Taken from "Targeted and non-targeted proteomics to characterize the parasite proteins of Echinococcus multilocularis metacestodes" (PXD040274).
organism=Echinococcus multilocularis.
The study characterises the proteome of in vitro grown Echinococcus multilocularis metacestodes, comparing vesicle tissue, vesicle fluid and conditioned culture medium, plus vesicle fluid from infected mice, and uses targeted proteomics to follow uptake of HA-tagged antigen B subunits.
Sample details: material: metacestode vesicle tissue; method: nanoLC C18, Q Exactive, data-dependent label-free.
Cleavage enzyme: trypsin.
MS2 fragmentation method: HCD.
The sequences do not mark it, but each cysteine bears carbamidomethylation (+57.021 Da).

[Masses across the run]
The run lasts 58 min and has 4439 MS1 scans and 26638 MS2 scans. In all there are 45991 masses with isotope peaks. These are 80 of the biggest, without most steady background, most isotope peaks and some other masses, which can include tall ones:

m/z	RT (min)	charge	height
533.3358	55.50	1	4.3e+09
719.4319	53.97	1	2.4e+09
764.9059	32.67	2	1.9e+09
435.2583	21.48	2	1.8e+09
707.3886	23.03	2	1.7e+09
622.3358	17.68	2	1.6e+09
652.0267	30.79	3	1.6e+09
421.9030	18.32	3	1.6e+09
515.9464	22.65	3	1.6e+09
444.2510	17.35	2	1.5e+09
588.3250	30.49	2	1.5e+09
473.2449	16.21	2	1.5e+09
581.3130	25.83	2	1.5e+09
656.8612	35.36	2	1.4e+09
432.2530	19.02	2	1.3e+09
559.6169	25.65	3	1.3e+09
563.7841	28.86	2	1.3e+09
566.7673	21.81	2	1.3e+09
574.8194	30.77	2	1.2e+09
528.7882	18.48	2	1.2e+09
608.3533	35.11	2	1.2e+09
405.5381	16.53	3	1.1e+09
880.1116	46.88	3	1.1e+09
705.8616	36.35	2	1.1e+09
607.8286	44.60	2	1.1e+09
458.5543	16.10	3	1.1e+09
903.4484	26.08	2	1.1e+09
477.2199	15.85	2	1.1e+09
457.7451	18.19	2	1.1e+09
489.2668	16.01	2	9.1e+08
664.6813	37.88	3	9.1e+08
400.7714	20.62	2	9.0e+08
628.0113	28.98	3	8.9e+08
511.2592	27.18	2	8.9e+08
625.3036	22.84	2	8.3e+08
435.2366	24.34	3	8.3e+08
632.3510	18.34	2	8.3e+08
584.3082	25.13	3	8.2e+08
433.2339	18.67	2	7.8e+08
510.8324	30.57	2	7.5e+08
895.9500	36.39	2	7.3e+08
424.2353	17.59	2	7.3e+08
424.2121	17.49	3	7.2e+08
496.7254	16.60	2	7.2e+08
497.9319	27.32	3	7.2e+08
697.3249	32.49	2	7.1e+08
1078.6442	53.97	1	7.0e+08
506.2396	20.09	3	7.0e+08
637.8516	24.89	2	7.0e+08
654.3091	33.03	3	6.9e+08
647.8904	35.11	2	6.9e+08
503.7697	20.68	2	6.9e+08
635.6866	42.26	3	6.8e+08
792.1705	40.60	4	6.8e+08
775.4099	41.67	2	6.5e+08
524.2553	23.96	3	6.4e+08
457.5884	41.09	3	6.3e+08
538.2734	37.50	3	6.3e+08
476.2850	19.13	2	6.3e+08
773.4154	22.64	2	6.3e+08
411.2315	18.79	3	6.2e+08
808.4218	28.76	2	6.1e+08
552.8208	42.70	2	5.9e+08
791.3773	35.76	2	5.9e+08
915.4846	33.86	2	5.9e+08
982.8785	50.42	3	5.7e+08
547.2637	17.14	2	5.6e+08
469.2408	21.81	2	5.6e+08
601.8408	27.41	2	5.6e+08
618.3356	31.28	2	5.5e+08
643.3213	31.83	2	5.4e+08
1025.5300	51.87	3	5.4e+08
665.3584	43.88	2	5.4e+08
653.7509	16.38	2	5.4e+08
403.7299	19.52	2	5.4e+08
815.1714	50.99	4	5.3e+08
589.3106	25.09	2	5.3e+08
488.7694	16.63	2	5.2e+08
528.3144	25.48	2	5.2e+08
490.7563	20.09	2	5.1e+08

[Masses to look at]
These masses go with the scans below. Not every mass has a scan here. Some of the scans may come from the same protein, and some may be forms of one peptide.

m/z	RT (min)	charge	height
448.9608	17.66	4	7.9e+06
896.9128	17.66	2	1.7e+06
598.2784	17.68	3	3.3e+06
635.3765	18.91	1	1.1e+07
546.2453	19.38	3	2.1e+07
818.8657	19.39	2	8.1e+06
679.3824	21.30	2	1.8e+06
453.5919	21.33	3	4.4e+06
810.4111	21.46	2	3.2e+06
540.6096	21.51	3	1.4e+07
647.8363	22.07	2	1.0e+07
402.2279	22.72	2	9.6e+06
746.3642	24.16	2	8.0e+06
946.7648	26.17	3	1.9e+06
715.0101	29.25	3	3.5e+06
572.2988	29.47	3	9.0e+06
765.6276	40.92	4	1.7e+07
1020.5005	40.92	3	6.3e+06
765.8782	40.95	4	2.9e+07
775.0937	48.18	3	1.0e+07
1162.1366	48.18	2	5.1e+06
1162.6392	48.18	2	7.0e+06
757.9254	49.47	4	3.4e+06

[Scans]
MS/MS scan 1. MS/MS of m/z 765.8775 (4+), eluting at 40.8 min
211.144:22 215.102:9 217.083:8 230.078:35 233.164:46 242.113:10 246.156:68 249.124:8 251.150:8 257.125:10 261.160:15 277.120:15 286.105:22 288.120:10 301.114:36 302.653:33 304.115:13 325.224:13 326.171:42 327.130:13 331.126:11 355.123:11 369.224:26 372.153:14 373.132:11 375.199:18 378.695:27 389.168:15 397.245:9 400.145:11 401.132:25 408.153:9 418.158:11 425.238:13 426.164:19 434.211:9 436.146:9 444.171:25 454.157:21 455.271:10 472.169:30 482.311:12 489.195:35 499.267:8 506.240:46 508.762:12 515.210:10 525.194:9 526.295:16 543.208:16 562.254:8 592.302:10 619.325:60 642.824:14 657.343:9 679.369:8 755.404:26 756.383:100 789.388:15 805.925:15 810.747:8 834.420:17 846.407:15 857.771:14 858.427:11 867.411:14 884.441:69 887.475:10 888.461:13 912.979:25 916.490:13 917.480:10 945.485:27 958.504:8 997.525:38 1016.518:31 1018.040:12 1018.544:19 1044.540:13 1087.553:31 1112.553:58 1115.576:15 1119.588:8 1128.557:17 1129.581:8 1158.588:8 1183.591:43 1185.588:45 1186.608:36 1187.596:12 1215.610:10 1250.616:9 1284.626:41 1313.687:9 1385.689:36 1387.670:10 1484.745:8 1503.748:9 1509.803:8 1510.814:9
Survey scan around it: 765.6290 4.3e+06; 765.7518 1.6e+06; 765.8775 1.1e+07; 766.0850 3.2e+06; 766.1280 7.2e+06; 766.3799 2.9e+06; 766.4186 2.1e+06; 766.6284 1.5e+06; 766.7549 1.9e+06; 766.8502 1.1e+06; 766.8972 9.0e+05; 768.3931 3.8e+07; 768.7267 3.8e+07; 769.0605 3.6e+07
Sequences that fit:
1. STDNAAAGVARPSTFEVTTADLQHLMEAR at M+1 [secure, 99%]
Peak annotations: 246.156 y2, 375.199 y3, 506.240 y4, 619.325 y5, 756.383 y6, 378.695 y6++, 884.441 y7, 997.525 y8, 499.267 y8++, 1112.553 y9, 1183.591 y10, 592.302 y10++, 642.824 y11++, 1385.689 y12, 1484.745 y13, 1186.608 y21++, 857.771 y24+++, 304.115 b3, 418.158 b4, 489.195 b5, 867.411 y7-NH3, 434.211 y7-NH3++, 1128.557 y20-NH3++, 286.105 b3-H2O, 400.145 b4-H2O, 401.132 b4-NH3, 472.169 b5-NH3, 543.208 b6-NH3, 217.083 TD internal, 230.078 DN internal, 249.124 TF internal, 251.150 HL internal, 257.125 NAA internal, 277.120 FE internal, 288.120 TAD internal, 301.114 DNA internal, 331.126 TDN internal, 372.153 DNAA internal, 389.168 TTAD internal, 562.254 PSTFE internal

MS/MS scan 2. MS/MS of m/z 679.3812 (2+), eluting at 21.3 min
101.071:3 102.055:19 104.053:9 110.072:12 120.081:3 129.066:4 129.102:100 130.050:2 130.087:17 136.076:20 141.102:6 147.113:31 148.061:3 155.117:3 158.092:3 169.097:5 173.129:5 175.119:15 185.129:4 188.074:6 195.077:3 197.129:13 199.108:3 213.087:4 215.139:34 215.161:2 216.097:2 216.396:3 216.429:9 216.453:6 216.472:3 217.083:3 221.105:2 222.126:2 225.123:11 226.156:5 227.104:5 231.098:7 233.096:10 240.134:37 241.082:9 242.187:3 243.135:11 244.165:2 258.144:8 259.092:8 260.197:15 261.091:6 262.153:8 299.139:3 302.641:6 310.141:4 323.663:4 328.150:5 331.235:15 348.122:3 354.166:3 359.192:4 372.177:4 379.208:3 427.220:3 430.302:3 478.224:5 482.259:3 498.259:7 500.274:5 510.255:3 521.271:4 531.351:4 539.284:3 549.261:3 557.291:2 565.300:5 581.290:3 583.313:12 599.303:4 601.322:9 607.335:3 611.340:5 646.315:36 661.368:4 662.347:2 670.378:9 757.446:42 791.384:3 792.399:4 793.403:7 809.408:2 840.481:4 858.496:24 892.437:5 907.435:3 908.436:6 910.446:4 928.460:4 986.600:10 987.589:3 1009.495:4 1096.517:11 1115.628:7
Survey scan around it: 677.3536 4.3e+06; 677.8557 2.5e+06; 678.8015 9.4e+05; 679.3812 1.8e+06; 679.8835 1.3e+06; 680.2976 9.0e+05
Sequences that fit:
1. ELEKTPETVALK [secure, 99%]
Peak annotations: 147.113 y1, 260.197 y2, 331.235 y3, 430.302 y4, 531.351 y5, 757.446 y7, 858.496 y8, 986.600 y9, 1115.628 y10, 243.135 b2, 372.177 b3, 500.274 b4, 601.322 b5, 928.460 b8, 129.102 y1-H2O, 130.087 y1-NH3, 242.187 y2-H2O, 840.481 y8-H2O, 225.123 b2-H2O, 354.166 b3-H2O, 482.259 b4-H2O, 583.313 b5-H2O, 809.408 b7-H2O, 910.446 b8-H2O, 102.055 a1, 215.139 a2, 670.378 parent-H2O++, 310.141 TPE-H2O internal, 328.150 TPE internal, 359.192 EKT internal, 427.220 PETV internal, 498.259 PETVA internal, 611.340 PETVAL internal

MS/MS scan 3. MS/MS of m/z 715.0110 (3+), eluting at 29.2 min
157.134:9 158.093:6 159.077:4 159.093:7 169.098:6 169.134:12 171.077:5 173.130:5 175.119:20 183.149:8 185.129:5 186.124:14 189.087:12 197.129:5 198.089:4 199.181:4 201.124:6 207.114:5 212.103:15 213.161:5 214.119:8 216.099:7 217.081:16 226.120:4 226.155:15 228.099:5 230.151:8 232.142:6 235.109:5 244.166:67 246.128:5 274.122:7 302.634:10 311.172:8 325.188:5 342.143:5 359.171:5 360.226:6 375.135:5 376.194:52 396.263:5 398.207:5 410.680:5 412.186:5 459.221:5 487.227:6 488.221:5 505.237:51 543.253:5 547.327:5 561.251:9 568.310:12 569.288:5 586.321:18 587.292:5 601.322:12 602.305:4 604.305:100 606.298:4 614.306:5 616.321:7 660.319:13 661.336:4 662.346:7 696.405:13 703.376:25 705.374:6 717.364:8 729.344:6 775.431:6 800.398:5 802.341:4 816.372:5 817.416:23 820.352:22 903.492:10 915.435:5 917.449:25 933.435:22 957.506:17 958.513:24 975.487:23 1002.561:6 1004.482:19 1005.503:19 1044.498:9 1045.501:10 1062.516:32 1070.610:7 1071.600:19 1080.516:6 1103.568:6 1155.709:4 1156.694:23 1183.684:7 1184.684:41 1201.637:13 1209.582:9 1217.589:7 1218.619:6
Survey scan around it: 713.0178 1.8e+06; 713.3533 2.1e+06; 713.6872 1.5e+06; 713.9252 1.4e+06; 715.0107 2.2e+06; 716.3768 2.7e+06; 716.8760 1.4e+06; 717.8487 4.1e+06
Sequences that fit:
1. SETKDVCLFSGTNVVEGSGR at M+1 [secure, 99%]
Peak annotations: 175.119 y1, 232.142 y2, 376.194 y4, 505.237 y5, 604.305 y6, 703.376 y7, 817.416 y8, 975.487 y10, 1062.516 y11, 1209.582 y12, 217.081 b2, 561.251 b5, 660.319 b6, 820.352 b7, 410.680 b7++, 933.435 b8, 158.093 y1-NH3, 359.171 y4-NH3, 487.227 y5-H2O, 800.398 y8-NH3, 1044.498 y11-H2O, 1045.501 y11-NH3, 802.341 b7-H2O, 189.087 a2, 159.077 GT internal, 186.124 NV-CO internal, 198.089 TN-H2O internal, 207.114 FS-CO internal, 214.119 NV internal, 216.099 TN internal, 230.151 TK internal, 235.109 FS internal, 246.128 CL-CO internal, 274.122 CL internal, 375.135 DVC internal, 488.221 DVCL internal

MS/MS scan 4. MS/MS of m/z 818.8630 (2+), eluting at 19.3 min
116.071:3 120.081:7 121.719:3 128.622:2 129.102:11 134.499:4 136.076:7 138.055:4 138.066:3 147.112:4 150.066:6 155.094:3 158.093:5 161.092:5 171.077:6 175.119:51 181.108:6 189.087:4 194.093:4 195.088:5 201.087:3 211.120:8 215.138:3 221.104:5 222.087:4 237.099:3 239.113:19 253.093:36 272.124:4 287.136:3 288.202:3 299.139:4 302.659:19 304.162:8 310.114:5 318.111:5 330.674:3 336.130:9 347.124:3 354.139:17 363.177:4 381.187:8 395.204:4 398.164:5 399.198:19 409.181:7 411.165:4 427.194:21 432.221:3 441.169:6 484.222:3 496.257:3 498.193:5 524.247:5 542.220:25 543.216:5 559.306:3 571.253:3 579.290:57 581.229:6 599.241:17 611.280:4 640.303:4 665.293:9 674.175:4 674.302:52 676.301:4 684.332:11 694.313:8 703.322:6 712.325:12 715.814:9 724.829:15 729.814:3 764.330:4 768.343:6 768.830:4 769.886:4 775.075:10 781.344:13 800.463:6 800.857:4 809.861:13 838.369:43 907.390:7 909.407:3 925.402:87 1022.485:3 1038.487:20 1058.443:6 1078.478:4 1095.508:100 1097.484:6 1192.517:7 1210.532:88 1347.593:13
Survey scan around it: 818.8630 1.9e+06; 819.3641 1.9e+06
Sequences that fit:
1. TSTHDGLSGSDFQER [secure, 99%]
Peak annotations: 175.119 y1, 304.162 y2, 432.221 y3, 579.290 y4, 694.313 y5, 781.344 y6, 838.369 y7, 925.402 y8, 1038.487 y9, 1095.508 y10, 1210.532 y11, 1347.593 y12, 674.302 y12++, 724.829 y13++, 768.343 y14++, 189.087 b2, 427.194 b4, 542.220 b5, 599.241 b6, 712.325 b7, 1058.443 b11, 158.093 y1-NH3, 287.136 y2-NH3, 676.301 y5-H2O, 764.330 y6-NH3, 907.390 y8-H2O, 1078.478 y10-NH3, 1192.517 y11-H2O, 665.293 y12-H2O++, 715.814 y13-H2O++, 171.077 b2-H2O, 272.124 b3-H2O, 409.181 b4-H2O, 581.229 b6-H2O, 161.092 a2, 399.198 a4, 684.332 a7, 809.861 parent-H2O++, 211.120 TH-CO internal, 221.104 TH-H2O internal, 239.113 TH internal, 253.093 HD internal, 310.114 HDG internal, 336.130 THD-H2O internal, 354.139 THD internal, 411.165 THDG internal, 120.081 immonium F

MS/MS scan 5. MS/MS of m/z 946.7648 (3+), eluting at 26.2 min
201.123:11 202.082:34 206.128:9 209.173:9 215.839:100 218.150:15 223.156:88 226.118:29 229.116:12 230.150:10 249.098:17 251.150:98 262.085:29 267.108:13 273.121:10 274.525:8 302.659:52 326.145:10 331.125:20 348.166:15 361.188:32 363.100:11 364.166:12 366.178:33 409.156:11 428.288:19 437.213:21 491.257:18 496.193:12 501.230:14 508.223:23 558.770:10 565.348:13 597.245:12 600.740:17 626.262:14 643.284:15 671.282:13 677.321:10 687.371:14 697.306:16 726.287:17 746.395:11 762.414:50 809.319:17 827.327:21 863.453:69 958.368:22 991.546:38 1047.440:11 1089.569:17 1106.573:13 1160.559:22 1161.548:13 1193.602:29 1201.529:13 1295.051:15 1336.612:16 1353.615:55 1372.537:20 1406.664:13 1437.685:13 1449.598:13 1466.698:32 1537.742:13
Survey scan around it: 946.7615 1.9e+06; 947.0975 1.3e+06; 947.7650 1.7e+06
Sequences that fit:
1. HLDACETMGNATAICSDKTGTLTTNR [secure, 99%]
Peak annotations: 491.257 y4, 762.414 y7, 863.453 y8, 991.546 y9, 1106.573 y10, 1193.602 y11, 1353.615 y12, 677.321 y12++, 1466.698 y13, 1537.742 y14, 1201.529 y22++, 251.150 b2, 366.178 b3, 437.213 b4, 597.245 b5, 726.287 b6, 827.327 b7, 958.368 b8, 600.740 b11++, 1372.537 b13, 687.371 y6-H2O, 1089.569 y10-NH3, 1336.612 y12-NH3, 348.166 b3-H2O, 809.319 b7-H2O, 223.156 a2, 201.123 LD-CO internal, 229.116 LD internal, 230.150 KT internal

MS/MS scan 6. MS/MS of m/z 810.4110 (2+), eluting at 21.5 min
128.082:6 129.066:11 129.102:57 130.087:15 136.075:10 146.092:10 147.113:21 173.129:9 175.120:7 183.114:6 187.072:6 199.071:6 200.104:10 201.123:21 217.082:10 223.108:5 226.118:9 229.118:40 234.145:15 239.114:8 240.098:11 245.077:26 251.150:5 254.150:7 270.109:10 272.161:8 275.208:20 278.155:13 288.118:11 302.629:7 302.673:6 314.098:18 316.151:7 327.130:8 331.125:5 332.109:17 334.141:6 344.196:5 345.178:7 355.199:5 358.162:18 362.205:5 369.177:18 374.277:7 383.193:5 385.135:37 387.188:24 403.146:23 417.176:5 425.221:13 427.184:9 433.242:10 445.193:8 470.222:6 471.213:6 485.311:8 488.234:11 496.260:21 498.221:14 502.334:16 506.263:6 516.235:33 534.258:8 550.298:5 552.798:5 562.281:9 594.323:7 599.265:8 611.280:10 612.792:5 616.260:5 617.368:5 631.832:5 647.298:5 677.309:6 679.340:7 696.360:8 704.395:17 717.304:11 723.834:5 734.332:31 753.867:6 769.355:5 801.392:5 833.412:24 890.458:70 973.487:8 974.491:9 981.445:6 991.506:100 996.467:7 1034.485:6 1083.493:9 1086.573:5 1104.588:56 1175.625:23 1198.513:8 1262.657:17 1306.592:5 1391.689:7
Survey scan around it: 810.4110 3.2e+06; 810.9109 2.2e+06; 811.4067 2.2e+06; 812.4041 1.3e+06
Sequences that fit:
1. IDESALTGESDQVKK [secure, 99%]
Peak annotations: 147.113 y1, 275.208 y2, 374.277 y3, 502.334 y4, 617.368 y5, 704.395 y6, 890.458 y8, 991.506 y9, 496.260 y9++, 1104.588 y10, 552.798 y10++, 1175.625 y11, 1262.657 y12, 631.832 y12++, 1391.689 y13, 696.360 y13++, 753.867 y14++, 229.118 b2, 358.162 b3, 445.193 b4, 516.235 b5, 129.102 y1-H2O, 130.087 y1-NH3, 485.311 y4-NH3, 973.487 y9-H2O, 1086.573 y10-H2O, 427.184 b4-H2O, 498.221 b5-H2O, 201.123 a2, 488.234 a5, 187.072 GE internal, 199.071 ES-H2O internal, 217.082 ES internal, 245.077 DE internal, 254.150 SAL-H2O internal, 270.109 ESA-H2O internal, 272.161 SAL internal, 288.118 ESA internal, 314.098 DES-H2O internal, 331.125 SDQ internal, 332.109 DES internal, 403.146 DESA internal, 974.491 y9-H2O iso1

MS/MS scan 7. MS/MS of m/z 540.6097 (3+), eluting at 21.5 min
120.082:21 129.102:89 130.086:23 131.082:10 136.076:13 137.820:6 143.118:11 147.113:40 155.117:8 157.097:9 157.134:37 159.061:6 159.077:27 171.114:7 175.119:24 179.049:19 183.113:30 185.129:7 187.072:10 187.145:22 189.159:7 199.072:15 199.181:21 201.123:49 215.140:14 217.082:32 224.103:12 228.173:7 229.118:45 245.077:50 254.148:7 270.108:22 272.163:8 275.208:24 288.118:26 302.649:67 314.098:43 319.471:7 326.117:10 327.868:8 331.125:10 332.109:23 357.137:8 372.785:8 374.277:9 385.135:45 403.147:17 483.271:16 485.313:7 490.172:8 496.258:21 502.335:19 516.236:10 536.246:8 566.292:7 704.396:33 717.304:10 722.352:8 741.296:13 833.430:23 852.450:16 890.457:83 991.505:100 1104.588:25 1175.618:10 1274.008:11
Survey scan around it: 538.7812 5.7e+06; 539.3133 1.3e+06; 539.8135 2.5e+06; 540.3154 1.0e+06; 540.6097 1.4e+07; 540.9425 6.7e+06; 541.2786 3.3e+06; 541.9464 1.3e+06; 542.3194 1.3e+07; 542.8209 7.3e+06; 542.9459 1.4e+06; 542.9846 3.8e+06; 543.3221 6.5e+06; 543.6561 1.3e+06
The same neutral mass as scan 6, at another charge and at about the same time. Recurring here: scan 6's y3, y4, y6, y8, y9, y9++, y10 and y11.
Sequences that fit:
1. IDESALTGESDQVKK [secure, 99%]
Peak annotations: 147.113 y1, 275.208 y2, 374.277 y3, 502.335 y4, 704.396 y6, 833.430 y7, 890.457 y8, 991.505 y9, 496.258 y9++, 1104.588 y10, 1175.618 y11, 229.118 b2, 129.102 y1-H2O, 130.086 y1-NH3, 485.313 y4-NH3, 201.123 a2, 270.108 ESA-H2O internal, 288.118 ESA internal, 314.098 DES-H2O internal, 331.125 SDQ internal, 332.109 DES internal, 403.147 DESA internal

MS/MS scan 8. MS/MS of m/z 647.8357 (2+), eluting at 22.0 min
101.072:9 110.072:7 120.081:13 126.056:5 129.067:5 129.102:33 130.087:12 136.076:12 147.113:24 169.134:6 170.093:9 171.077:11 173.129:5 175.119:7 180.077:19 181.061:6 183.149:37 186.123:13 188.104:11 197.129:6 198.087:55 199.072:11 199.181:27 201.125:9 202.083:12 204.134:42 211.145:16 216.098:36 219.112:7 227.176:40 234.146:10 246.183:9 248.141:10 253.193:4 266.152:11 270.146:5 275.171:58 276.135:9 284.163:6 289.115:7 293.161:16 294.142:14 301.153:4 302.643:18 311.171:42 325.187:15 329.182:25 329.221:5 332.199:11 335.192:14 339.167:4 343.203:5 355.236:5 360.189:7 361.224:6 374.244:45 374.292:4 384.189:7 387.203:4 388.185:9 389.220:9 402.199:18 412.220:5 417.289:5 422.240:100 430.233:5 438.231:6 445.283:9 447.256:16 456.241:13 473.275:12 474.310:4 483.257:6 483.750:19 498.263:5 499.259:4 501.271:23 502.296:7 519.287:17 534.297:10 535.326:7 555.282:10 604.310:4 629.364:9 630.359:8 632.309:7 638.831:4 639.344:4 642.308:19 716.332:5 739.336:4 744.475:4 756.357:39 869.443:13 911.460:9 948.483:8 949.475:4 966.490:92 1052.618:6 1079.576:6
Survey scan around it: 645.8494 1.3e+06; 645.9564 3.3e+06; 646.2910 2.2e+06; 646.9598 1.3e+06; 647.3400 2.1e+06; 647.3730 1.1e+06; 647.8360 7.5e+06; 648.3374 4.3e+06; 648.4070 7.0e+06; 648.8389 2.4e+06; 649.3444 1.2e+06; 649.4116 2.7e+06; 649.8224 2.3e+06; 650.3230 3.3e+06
Sequences that fit:
1. QSIPINSGYTSK [secure, 99%]
Peak annotations: 147.113 y1, 234.146 y2, 335.192 y3, 498.263 y4, 555.282 y5, 642.308 y6, 756.357 y7, 869.443 y8, 966.490 y9, 483.750 y9++, 1079.576 y10, 216.098 b2, 329.182 b3, 129.102 y1-H2O, 130.087 y1-NH3, 739.336 y7-NH3, 948.483 y9-H2O, 949.475 y9-NH3, 198.087 b2-H2O, 199.072 b2-NH3, 311.171 b3-H2O, 101.072 a1, 188.104 a2, 638.831 parent-H2O++, 325.187 PIN internal, 412.220 PINS internal, 632.309 PINSGY internal, 136.076 immonium Y

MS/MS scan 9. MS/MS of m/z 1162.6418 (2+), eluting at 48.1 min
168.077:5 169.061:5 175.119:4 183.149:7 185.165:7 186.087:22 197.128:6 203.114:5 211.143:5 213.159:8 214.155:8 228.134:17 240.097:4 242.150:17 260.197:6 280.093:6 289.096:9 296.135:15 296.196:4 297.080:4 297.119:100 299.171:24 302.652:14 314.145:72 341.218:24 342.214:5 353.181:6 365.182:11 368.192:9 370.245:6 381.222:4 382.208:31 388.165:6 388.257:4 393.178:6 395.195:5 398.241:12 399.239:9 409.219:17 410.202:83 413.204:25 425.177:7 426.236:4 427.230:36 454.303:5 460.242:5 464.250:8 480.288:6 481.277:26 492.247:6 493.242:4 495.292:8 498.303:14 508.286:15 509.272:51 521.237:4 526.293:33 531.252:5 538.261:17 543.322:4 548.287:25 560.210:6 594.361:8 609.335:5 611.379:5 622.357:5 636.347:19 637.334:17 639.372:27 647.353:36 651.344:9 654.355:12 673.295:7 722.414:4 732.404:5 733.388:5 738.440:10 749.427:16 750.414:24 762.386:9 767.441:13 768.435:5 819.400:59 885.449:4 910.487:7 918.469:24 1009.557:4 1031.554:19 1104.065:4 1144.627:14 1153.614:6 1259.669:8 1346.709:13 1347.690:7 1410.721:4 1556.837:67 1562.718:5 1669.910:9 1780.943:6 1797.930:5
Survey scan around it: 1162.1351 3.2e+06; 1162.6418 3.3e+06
Sequences that fit:
1. QGQLVQLPISDILVGDVCQIK at M+1 [secure, 99%]
Peak annotations: 260.197 y2, 388.257 y3, 548.287 y4, 647.353 y5, 762.386 y6, 819.400 y7, 918.469 y8, 1031.554 y9, 1144.627 y10, 1259.669 y11, 1346.709 y12, 1556.837 y14, 1669.910 y15, 186.087 b2, 314.145 b3, 427.230 b4, 526.293 b5, 654.355 b6, 767.441 b7, 370.245 y3-H2O, 531.252 y4-NH3, 1780.943 y16-NH3, 168.077 b2-H2O, 169.061 b2-NH3, 296.135 b3-H2O, 297.119 b3-NH3, 409.219 b4-H2O, 410.202 b4-NH3, 508.286 b5-H2O, 509.272 b5-NH3, 636.347 b6-H2O, 637.334 b6-NH3, 749.427 b7-H2O, 750.414 b7-NH3, 498.303 a5, 1153.614 parent-NH3++, 183.149 LP-CO internal, 185.165 LV-CO internal, 211.143 LP internal, 213.159 LV internal, 214.155 QL-CO internal, 228.134 VQ internal, 242.150 QL internal, 289.096 CQ internal, 299.171 GQL internal, 341.218 QLV internal, 388.165 VCQ internal, 398.241 GQLV internal, 413.204 PISD internal, 454.303 LVQL internal, 639.372 PISDIL internal

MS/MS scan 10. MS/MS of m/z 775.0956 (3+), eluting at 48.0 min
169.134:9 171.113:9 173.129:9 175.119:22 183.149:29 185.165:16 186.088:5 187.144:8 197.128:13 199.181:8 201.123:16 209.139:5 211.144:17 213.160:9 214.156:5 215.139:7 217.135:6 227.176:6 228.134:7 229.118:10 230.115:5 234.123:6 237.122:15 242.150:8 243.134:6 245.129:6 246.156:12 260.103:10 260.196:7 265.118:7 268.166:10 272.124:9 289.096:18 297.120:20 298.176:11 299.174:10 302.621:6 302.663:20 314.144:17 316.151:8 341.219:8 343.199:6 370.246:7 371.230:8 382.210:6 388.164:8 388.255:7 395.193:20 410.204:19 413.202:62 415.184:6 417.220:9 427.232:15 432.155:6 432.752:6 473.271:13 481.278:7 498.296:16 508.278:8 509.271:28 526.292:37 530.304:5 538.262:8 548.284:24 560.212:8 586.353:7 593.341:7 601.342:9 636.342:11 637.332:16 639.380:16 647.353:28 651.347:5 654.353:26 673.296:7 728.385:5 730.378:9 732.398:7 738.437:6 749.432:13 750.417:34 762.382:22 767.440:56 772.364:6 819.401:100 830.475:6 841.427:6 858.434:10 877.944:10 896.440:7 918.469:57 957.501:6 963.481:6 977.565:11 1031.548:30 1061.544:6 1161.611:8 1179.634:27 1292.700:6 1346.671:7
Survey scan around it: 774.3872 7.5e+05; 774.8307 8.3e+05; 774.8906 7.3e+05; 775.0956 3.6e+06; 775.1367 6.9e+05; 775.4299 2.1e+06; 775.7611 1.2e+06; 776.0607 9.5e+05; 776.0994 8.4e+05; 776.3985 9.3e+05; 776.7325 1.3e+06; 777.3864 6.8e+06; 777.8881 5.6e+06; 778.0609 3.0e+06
Sequences that fit:
1. QGQLVQLPISDILVGDVCQIK [secure, 99%]
Peak annotations: 260.196 y2, 388.255 y3, 548.284 y4, 647.353 y5, 762.382 y6, 819.401 y7, 410.204 y7++, 918.469 y8, 1031.548 y9, 186.088 b2, 314.144 b3, 427.232 b4, 526.292 b5, 654.353 b6, 767.440 b7, 977.565 b9, 1179.634 b11, 1292.700 b12, 370.246 y3-H2O, 371.230 y3-NH3, 297.120 b3-NH3, 508.278 b5-H2O, 509.271 b5-NH3, 636.342 b6-H2O, 637.332 b6-NH3, 749.432 b7-H2O, 750.417 b7-NH3, 1161.611 b11-H2O, 173.129 IS-CO internal, 183.149 LP-CO internal, 185.165 LV-CO internal, 199.181 IL-CO internal, 201.123 IS internal, 211.144 LP internal, 213.160 LV internal, 214.156 QL-CO internal, 227.176 IL internal, 228.134 VQ internal, 229.118 DI internal, 242.150 QL internal, 260.103 VC internal, 272.124 VGD internal, 289.096 CQ internal, 298.176 PIS internal, 316.151 ISD internal, 341.219 QLV internal, 388.164 VCQ internal, 413.202 PISD internal, 432.155 GDVC internal

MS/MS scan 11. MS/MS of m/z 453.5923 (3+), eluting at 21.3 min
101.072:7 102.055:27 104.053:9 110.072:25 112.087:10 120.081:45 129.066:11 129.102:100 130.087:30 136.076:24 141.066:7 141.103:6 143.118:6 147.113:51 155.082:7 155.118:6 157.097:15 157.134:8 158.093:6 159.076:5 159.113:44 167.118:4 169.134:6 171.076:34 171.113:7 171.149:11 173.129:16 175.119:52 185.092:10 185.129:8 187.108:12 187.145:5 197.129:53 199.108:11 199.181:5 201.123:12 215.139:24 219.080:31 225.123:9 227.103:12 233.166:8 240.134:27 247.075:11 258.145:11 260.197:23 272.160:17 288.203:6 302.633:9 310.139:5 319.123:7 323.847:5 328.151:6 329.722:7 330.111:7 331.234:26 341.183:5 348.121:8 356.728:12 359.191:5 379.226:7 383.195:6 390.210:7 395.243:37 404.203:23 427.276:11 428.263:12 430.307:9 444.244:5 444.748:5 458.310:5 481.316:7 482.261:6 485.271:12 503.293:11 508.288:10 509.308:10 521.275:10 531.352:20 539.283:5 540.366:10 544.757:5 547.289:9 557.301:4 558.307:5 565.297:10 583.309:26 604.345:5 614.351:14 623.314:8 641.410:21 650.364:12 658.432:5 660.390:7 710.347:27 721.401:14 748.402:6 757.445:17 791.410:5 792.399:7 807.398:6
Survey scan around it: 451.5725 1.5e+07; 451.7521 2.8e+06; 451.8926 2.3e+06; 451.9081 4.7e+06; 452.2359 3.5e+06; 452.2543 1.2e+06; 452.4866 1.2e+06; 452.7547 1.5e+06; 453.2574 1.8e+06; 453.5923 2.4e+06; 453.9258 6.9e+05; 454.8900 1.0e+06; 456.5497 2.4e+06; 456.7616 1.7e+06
Sequences that fit:
1. ELEKTPETVALK at M+1 [secure, 99%]
Peak annotations: 147.113 y1, 260.197 y2, 331.234 y3, 430.307 y4, 531.352 y5, 660.390 y6, 757.445 y7, 379.226 y7++, 129.102 y1-H2O, 130.087 y1-NH3, 225.123 b2-H2O, 482.261 b4-H2O, 583.309 b5-H2O, 102.055 a1, 215.139 a2

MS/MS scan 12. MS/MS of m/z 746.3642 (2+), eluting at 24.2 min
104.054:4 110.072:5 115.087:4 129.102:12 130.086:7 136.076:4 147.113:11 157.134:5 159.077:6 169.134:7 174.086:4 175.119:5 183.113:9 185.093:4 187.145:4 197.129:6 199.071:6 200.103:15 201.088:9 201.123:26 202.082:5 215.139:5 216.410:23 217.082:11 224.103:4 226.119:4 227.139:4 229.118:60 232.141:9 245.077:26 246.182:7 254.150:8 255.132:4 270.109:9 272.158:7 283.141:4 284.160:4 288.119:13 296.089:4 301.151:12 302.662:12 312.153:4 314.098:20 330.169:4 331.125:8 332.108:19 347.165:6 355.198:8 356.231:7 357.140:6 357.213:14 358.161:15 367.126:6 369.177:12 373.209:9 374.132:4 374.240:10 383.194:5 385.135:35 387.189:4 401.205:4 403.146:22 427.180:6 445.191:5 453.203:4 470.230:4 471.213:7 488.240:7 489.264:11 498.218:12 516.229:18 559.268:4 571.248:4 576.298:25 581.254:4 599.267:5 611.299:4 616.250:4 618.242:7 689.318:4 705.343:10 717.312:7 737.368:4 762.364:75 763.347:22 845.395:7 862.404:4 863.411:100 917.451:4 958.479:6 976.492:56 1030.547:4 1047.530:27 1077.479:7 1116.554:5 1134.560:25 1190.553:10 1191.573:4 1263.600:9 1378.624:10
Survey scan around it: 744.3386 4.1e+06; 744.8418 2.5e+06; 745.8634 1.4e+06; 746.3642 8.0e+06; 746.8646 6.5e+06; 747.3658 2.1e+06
Against scan 7, the neutral mass is about 128.09 Da lighter. Recurring here: that scan's b2 and y1. Shifted by that mass: that scan's y3 to 246.182 (y2 here), y4 to 374.240 (y3 here), y6 to 576.298 (y5 here), y7 to 705.343 (y6 here), y8 to 762.364 (y7 here).
Sequences that fit:
1. IDESALTGESDQVK [secure, 99%]
Peak annotations: 147.113 y1, 246.182 y2, 374.240 y3, 489.264 y4, 576.298 y5, 705.343 y6, 762.364 y7, 863.411 y8, 976.492 y9, 1047.530 y10, 1134.560 y11, 1263.600 y12, 1378.624 y13, 229.118 b2, 358.161 b3, 445.191 b4, 516.229 b5, 129.102 y1-H2O, 130.086 y1-NH3, 356.231 y3-H2O, 357.213 y3-NH3, 559.268 y5-NH3, 845.395 y8-H2O, 958.479 y9-H2O, 1116.554 y11-H2O, 427.180 b4-H2O, 498.218 b5-H2O, 611.299 b6-H2O, 201.123 a2, 330.169 a3, 159.077 SA internal, 187.145 LT-CO internal, 197.129 LT-H2O internal, 199.071 ES-H2O internal, 215.139 LT internal, 217.082 ES internal, 245.077 DE internal, 254.150 SAL-H2O internal, 270.109 ESA-H2O internal, 272.158 SAL internal, 288.119 ESA internal, 314.098 DES-H2O internal, 331.125 SDQ internal, 332.108 DES internal, 373.209 SALT internal, 401.205 ESAL internal, 403.146 DESA internal

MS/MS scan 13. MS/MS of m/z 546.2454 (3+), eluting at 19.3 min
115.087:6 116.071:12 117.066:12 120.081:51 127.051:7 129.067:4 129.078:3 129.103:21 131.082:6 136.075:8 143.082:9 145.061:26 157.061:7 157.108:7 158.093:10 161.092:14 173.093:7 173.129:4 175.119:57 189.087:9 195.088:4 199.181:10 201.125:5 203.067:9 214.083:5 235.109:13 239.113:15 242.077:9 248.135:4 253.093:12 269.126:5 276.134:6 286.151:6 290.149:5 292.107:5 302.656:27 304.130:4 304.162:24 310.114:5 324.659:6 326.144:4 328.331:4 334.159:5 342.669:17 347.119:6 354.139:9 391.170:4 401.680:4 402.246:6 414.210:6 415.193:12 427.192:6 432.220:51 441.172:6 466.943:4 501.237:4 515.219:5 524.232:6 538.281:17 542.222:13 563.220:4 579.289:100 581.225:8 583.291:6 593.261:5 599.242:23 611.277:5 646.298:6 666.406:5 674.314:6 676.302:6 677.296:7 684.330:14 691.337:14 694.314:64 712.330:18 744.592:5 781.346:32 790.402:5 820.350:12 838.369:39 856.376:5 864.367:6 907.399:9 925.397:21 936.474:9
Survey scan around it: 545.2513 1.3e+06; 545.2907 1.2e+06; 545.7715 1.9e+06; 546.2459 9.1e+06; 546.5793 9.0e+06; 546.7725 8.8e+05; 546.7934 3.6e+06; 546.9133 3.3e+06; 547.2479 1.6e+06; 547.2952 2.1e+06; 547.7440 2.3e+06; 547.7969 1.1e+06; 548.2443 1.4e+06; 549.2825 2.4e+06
Same neutral mass as scan 4, in a different charge state and at about the same time. The peaks in common include scan 4's y1, y2, y3, y4, y5, y6, y7 and y8.
Sequences that fit:
1. TSTHDGLSGSDFQER [secure, 99%]
Peak annotations: 175.119 y1, 304.162 y2, 432.220 y3, 579.289 y4, 290.149 y4++, 694.314 y5, 781.346 y6, 838.369 y7, 925.397 y8, 189.087 b2, 427.192 b4, 542.222 b5, 599.242 b6, 712.330 b7, 856.376 b9, 157.108 y1-H2O, 158.093 y1-NH3, 286.151 y2-H2O, 414.210 y3-H2O, 415.193 y3-NH3, 676.302 y5-H2O, 677.296 y5-NH3, 820.350 y7-H2O, 907.399 y8-H2O, 581.225 b6-H2O, 161.092 a2, 684.330 a7, 117.066 SG-CO internal, 127.051 SG-H2O internal, 145.061 SG internal, 173.129 LS-CO internal, 201.125 LS internal, 203.067 SD internal, 239.113 TH internal, 253.093 HD internal, 276.134 FQ internal, 310.114 HDG internal, 326.144 STH internal, 347.119 SGSD internal, 354.139 THD internal, 441.172 STHD internal, 120.081 immonium F

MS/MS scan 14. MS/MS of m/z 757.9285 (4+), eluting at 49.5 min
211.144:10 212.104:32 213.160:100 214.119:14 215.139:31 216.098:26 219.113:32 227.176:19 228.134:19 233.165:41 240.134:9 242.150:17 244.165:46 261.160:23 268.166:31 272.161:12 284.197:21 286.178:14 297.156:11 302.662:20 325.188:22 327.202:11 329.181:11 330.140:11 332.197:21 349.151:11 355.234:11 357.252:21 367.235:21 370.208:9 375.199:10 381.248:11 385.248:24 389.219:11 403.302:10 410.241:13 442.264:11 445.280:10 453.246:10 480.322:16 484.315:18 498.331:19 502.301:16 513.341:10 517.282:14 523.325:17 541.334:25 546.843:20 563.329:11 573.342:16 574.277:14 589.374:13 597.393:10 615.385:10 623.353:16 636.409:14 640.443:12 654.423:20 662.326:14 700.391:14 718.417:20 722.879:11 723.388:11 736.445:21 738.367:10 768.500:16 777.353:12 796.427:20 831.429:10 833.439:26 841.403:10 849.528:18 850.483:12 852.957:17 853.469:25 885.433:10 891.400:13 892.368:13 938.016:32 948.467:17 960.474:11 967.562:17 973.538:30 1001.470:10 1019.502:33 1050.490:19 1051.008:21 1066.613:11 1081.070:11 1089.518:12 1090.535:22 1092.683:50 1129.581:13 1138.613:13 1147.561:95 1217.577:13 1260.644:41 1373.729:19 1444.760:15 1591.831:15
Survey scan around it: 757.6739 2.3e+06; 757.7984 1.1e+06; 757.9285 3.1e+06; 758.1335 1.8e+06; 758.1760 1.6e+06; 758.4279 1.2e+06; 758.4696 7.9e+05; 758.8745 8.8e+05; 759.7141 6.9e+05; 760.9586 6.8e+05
Sequences that fit:
1. IVITAVGVNSQAGIIFALLGAADDEGEKKK at M+1 [probable, 95%]
Peak annotations: 403.302 y3, 589.374 y5, 718.417 y6, 833.439 y7, 948.467 y8, 1019.502 y9, 1090.535 y10, 1147.561 y11, 574.277 y11++, 1260.644 y12, 1373.729 y13, 1444.760 y14, 722.879 y14++, 1591.831 y15, 796.427 y15++, 852.957 y16++, 938.016 y18++, 973.538 y19++, 1081.070 y21++, 213.160 b2, 498.331 b5, 597.393 b6, 654.423 b7, 286.178 y5-H2O++, 700.391 y6-H2O, 1001.470 y9-H2O, 1129.581 y22-NH3++, 480.322 b5-H2O, 636.409 b7-H2O, 849.528 b9-H2O, 228.134 AVG internal, 242.150 AGI internal, 272.161 TAV internal, 284.197 GII internal, 327.202 AVGV internal, 329.181 TAVG internal, 330.140 NSQ internal, 332.197 IFA internal, 355.234 AGII internal, 370.208 VGVN internal, 445.280 IIFA internal

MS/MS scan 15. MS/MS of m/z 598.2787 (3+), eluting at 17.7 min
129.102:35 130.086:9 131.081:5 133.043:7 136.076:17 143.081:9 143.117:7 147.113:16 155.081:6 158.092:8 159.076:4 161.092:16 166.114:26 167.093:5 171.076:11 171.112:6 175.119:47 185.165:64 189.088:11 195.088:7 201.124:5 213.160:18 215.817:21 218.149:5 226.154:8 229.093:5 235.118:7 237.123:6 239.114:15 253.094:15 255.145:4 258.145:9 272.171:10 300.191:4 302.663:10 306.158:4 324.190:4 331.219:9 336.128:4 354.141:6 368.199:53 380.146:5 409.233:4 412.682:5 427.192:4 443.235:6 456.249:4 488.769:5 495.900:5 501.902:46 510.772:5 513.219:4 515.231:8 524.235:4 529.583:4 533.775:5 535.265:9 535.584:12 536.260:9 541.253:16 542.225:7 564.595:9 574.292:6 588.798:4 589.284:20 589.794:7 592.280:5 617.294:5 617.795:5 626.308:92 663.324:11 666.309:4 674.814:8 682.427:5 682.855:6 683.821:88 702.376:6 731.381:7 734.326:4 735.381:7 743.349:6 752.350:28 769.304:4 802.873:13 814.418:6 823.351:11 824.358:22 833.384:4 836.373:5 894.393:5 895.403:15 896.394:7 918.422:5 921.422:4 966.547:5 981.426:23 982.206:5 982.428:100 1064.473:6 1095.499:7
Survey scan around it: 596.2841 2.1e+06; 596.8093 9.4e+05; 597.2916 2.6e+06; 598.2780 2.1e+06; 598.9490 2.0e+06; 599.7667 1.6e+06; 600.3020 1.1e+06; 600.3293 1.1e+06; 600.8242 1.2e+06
Relative to scan 13, this peptide measures about 156.10 Da heavier. Shared peaks include scan 13's b2, b4, b5 and y1. Moved by the same mass, divided by the ion's charge: that scan's y4++ to 368.199 (y5++ here).
Sequences that fit:
1. TSTHDGLSGSDFQERR [secure, 99%]
Peak annotations: 175.119 y1, 331.219 y2, 166.114 y2++, 368.199 y5++, 541.253 y9++, 626.308 y11++, 683.821 y12++, 752.350 y13++, 501.902 y13+++, 802.873 y14++, 535.584 y14+++, 564.595 y15+++, 189.088 b2, 427.192 b4, 542.225 b5, 158.092 y1-NH3, 443.235 y3-NH3, 833.384 y6-NH3, 1064.473 y9-NH3, 589.284 y10-NH3++, 617.795 y11-NH3++, 674.814 y12-H2O++, 743.349 y13-H2O++, 171.076 b2-H2O, 161.092 a2, 592.280 parent-H2O+++, 258.145 GLS internal, 336.128 THD-H2O internal, 354.141 THD internal
Likely also present: VISACQTQMR, charge 2, m/z 597.29; its peaks: 213.160 b2, 300.191 b3, 306.158 y2, 535.265 y4, 663.324 y5, 823.351 y6, 894.393 y7, 981.426 y8

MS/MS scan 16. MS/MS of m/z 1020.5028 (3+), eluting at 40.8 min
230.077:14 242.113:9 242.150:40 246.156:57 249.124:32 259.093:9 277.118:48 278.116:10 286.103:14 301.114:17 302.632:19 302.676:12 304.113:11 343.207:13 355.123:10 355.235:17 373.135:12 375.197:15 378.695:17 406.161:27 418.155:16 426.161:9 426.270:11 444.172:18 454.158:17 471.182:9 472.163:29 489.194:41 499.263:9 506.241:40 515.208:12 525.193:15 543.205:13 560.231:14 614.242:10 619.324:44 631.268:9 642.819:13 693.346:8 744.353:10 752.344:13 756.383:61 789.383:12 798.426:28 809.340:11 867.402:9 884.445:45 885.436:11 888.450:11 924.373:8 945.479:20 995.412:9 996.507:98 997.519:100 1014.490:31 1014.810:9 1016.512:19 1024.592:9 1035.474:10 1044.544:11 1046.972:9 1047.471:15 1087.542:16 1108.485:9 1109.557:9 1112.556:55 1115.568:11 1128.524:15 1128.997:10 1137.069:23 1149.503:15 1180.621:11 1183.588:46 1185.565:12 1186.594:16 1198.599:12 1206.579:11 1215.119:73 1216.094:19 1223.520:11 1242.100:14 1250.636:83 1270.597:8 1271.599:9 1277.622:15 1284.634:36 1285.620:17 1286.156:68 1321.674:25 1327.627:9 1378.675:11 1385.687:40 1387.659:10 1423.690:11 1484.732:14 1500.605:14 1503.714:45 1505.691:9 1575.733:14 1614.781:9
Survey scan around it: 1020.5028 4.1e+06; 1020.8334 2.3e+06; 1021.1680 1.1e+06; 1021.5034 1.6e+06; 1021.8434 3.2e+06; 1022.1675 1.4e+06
Sequences that fit:
1. STDNAAAGVARPSTFEVTTADLQHLMEAR [secure, 99%]
Peak annotations: 246.156 y2, 375.197 y3, 506.241 y4, 619.324 y5, 756.383 y6, 378.695 y6++, 884.445 y7, 997.519 y8, 499.263 y8++, 1112.556 y9, 1183.588 y10, 1284.634 y11, 642.819 y11++, 1385.687 y12, 693.346 y12++, 1484.732 y13, 1137.069 y20++, 1186.594 y21++, 1215.119 y22++, 1250.636 y23++, 1286.156 y24++, 1321.674 y25++, 1378.675 y26++, 304.113 b3, 418.155 b4, 489.194 b5, 560.231 b6, 631.268 b7, 1014.490 b11, 1198.599 b13, 1575.733 b16, 1277.622 b25++, 867.402 y7-NH3, 1242.100 y23-NH3++, 286.103 b3-H2O, 471.182 b5-H2O, 472.163 b5-NH3, 543.205 b6-NH3, 614.242 b7-NH3, 1014.810 parent-NH3+++, 230.077 DN internal, 242.150 LQ internal, 249.124 TF internal, 277.118 FE internal, 301.114 DNA internal

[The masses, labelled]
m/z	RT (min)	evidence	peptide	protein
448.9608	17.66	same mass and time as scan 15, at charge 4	TSTHDGLSGSDFQERR	Calcium-transporting ATPase (A0A068XUQ1)
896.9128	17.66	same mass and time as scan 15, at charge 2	TSTHDGLSGSDFQERR	Calcium-transporting ATPase (A0A068XUQ1)
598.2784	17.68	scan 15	TSTHDGLSGSDFQERR	Calcium-transporting ATPase (A0A068XUQ1)
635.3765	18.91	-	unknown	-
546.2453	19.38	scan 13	TSTHDGLSGSDFQER	Calcium-transporting ATPase (A0A068XUQ1)
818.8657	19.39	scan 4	TSTHDGLSGSDFQER	Calcium-transporting ATPase (A0A068XUQ1)
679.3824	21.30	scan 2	ELEKTPETVALK	Calcium-transporting ATPase (A0A068XUQ1)
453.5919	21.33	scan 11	ELEKTPETVALK at M+1	Calcium-transporting ATPase (A0A068XUQ1)
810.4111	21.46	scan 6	IDESALTGESDQVKK	Calcium-transporting ATPase (A0A068XUQ1)
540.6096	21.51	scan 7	IDESALTGESDQVKK	Calcium-transporting ATPase (A0A068XUQ1)
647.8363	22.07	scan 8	QSIPINSGYTSK	Calcium-transporting ATPase (A0A068XUQ1)
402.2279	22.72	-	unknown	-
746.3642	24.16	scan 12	IDESALTGESDQVK	Calcium-transporting ATPase (A0A068XUQ1)
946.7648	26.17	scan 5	HLDACETMGNATAICSDKTGTLTTNR	Calcium-transporting ATPase (A0A068XUQ1)
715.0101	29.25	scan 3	SETKDVCLFSGTNVVEGSGR at M+1	Calcium-transporting ATPase (A0A068XUQ1)
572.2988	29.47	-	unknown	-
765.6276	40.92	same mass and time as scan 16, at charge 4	STDNAAAGVARPSTFEVTTADLQHLMEAR	Calcium-transporting ATPase (A0A068XUQ1)
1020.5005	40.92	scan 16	STDNAAAGVARPSTFEVTTADLQHLMEAR	Calcium-transporting ATPase (A0A068XUQ1)
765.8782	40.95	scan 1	STDNAAAGVARPSTFEVTTADLQHLMEAR at M+1	Calcium-transporting ATPase (A0A068XUQ1)
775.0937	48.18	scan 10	QGQLVQLPISDILVGDVCQIK	Calcium-transporting ATPase (A0A068XUQ1)
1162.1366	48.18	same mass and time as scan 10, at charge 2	QGQLVQLPISDILVGDVCQIK	Calcium-transporting ATPase (A0A068XUQ1)
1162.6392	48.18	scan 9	QGQLVQLPISDILVGDVCQIK at M+1	Calcium-transporting ATPase (A0A068XUQ1)
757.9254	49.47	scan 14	IVITAVGVNSQAGIIFALLGAADDEGEKKK at M+1	Calcium-transporting ATPase (A0A068XUQ1)

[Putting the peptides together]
- Scans 1, 2, 3, 4, 5, 6, 7, 8, 9, 10, 11, 12, 13, 14, 15 and 16: 11 peptides of Calcium-transporting ATPase (EmuJ_001191500, A0A068XUQ1). These scans cover residues 6-34, 58-73, 182-202, 221-285, 305-316, 435-460 and 492-503 of its 1184 residues.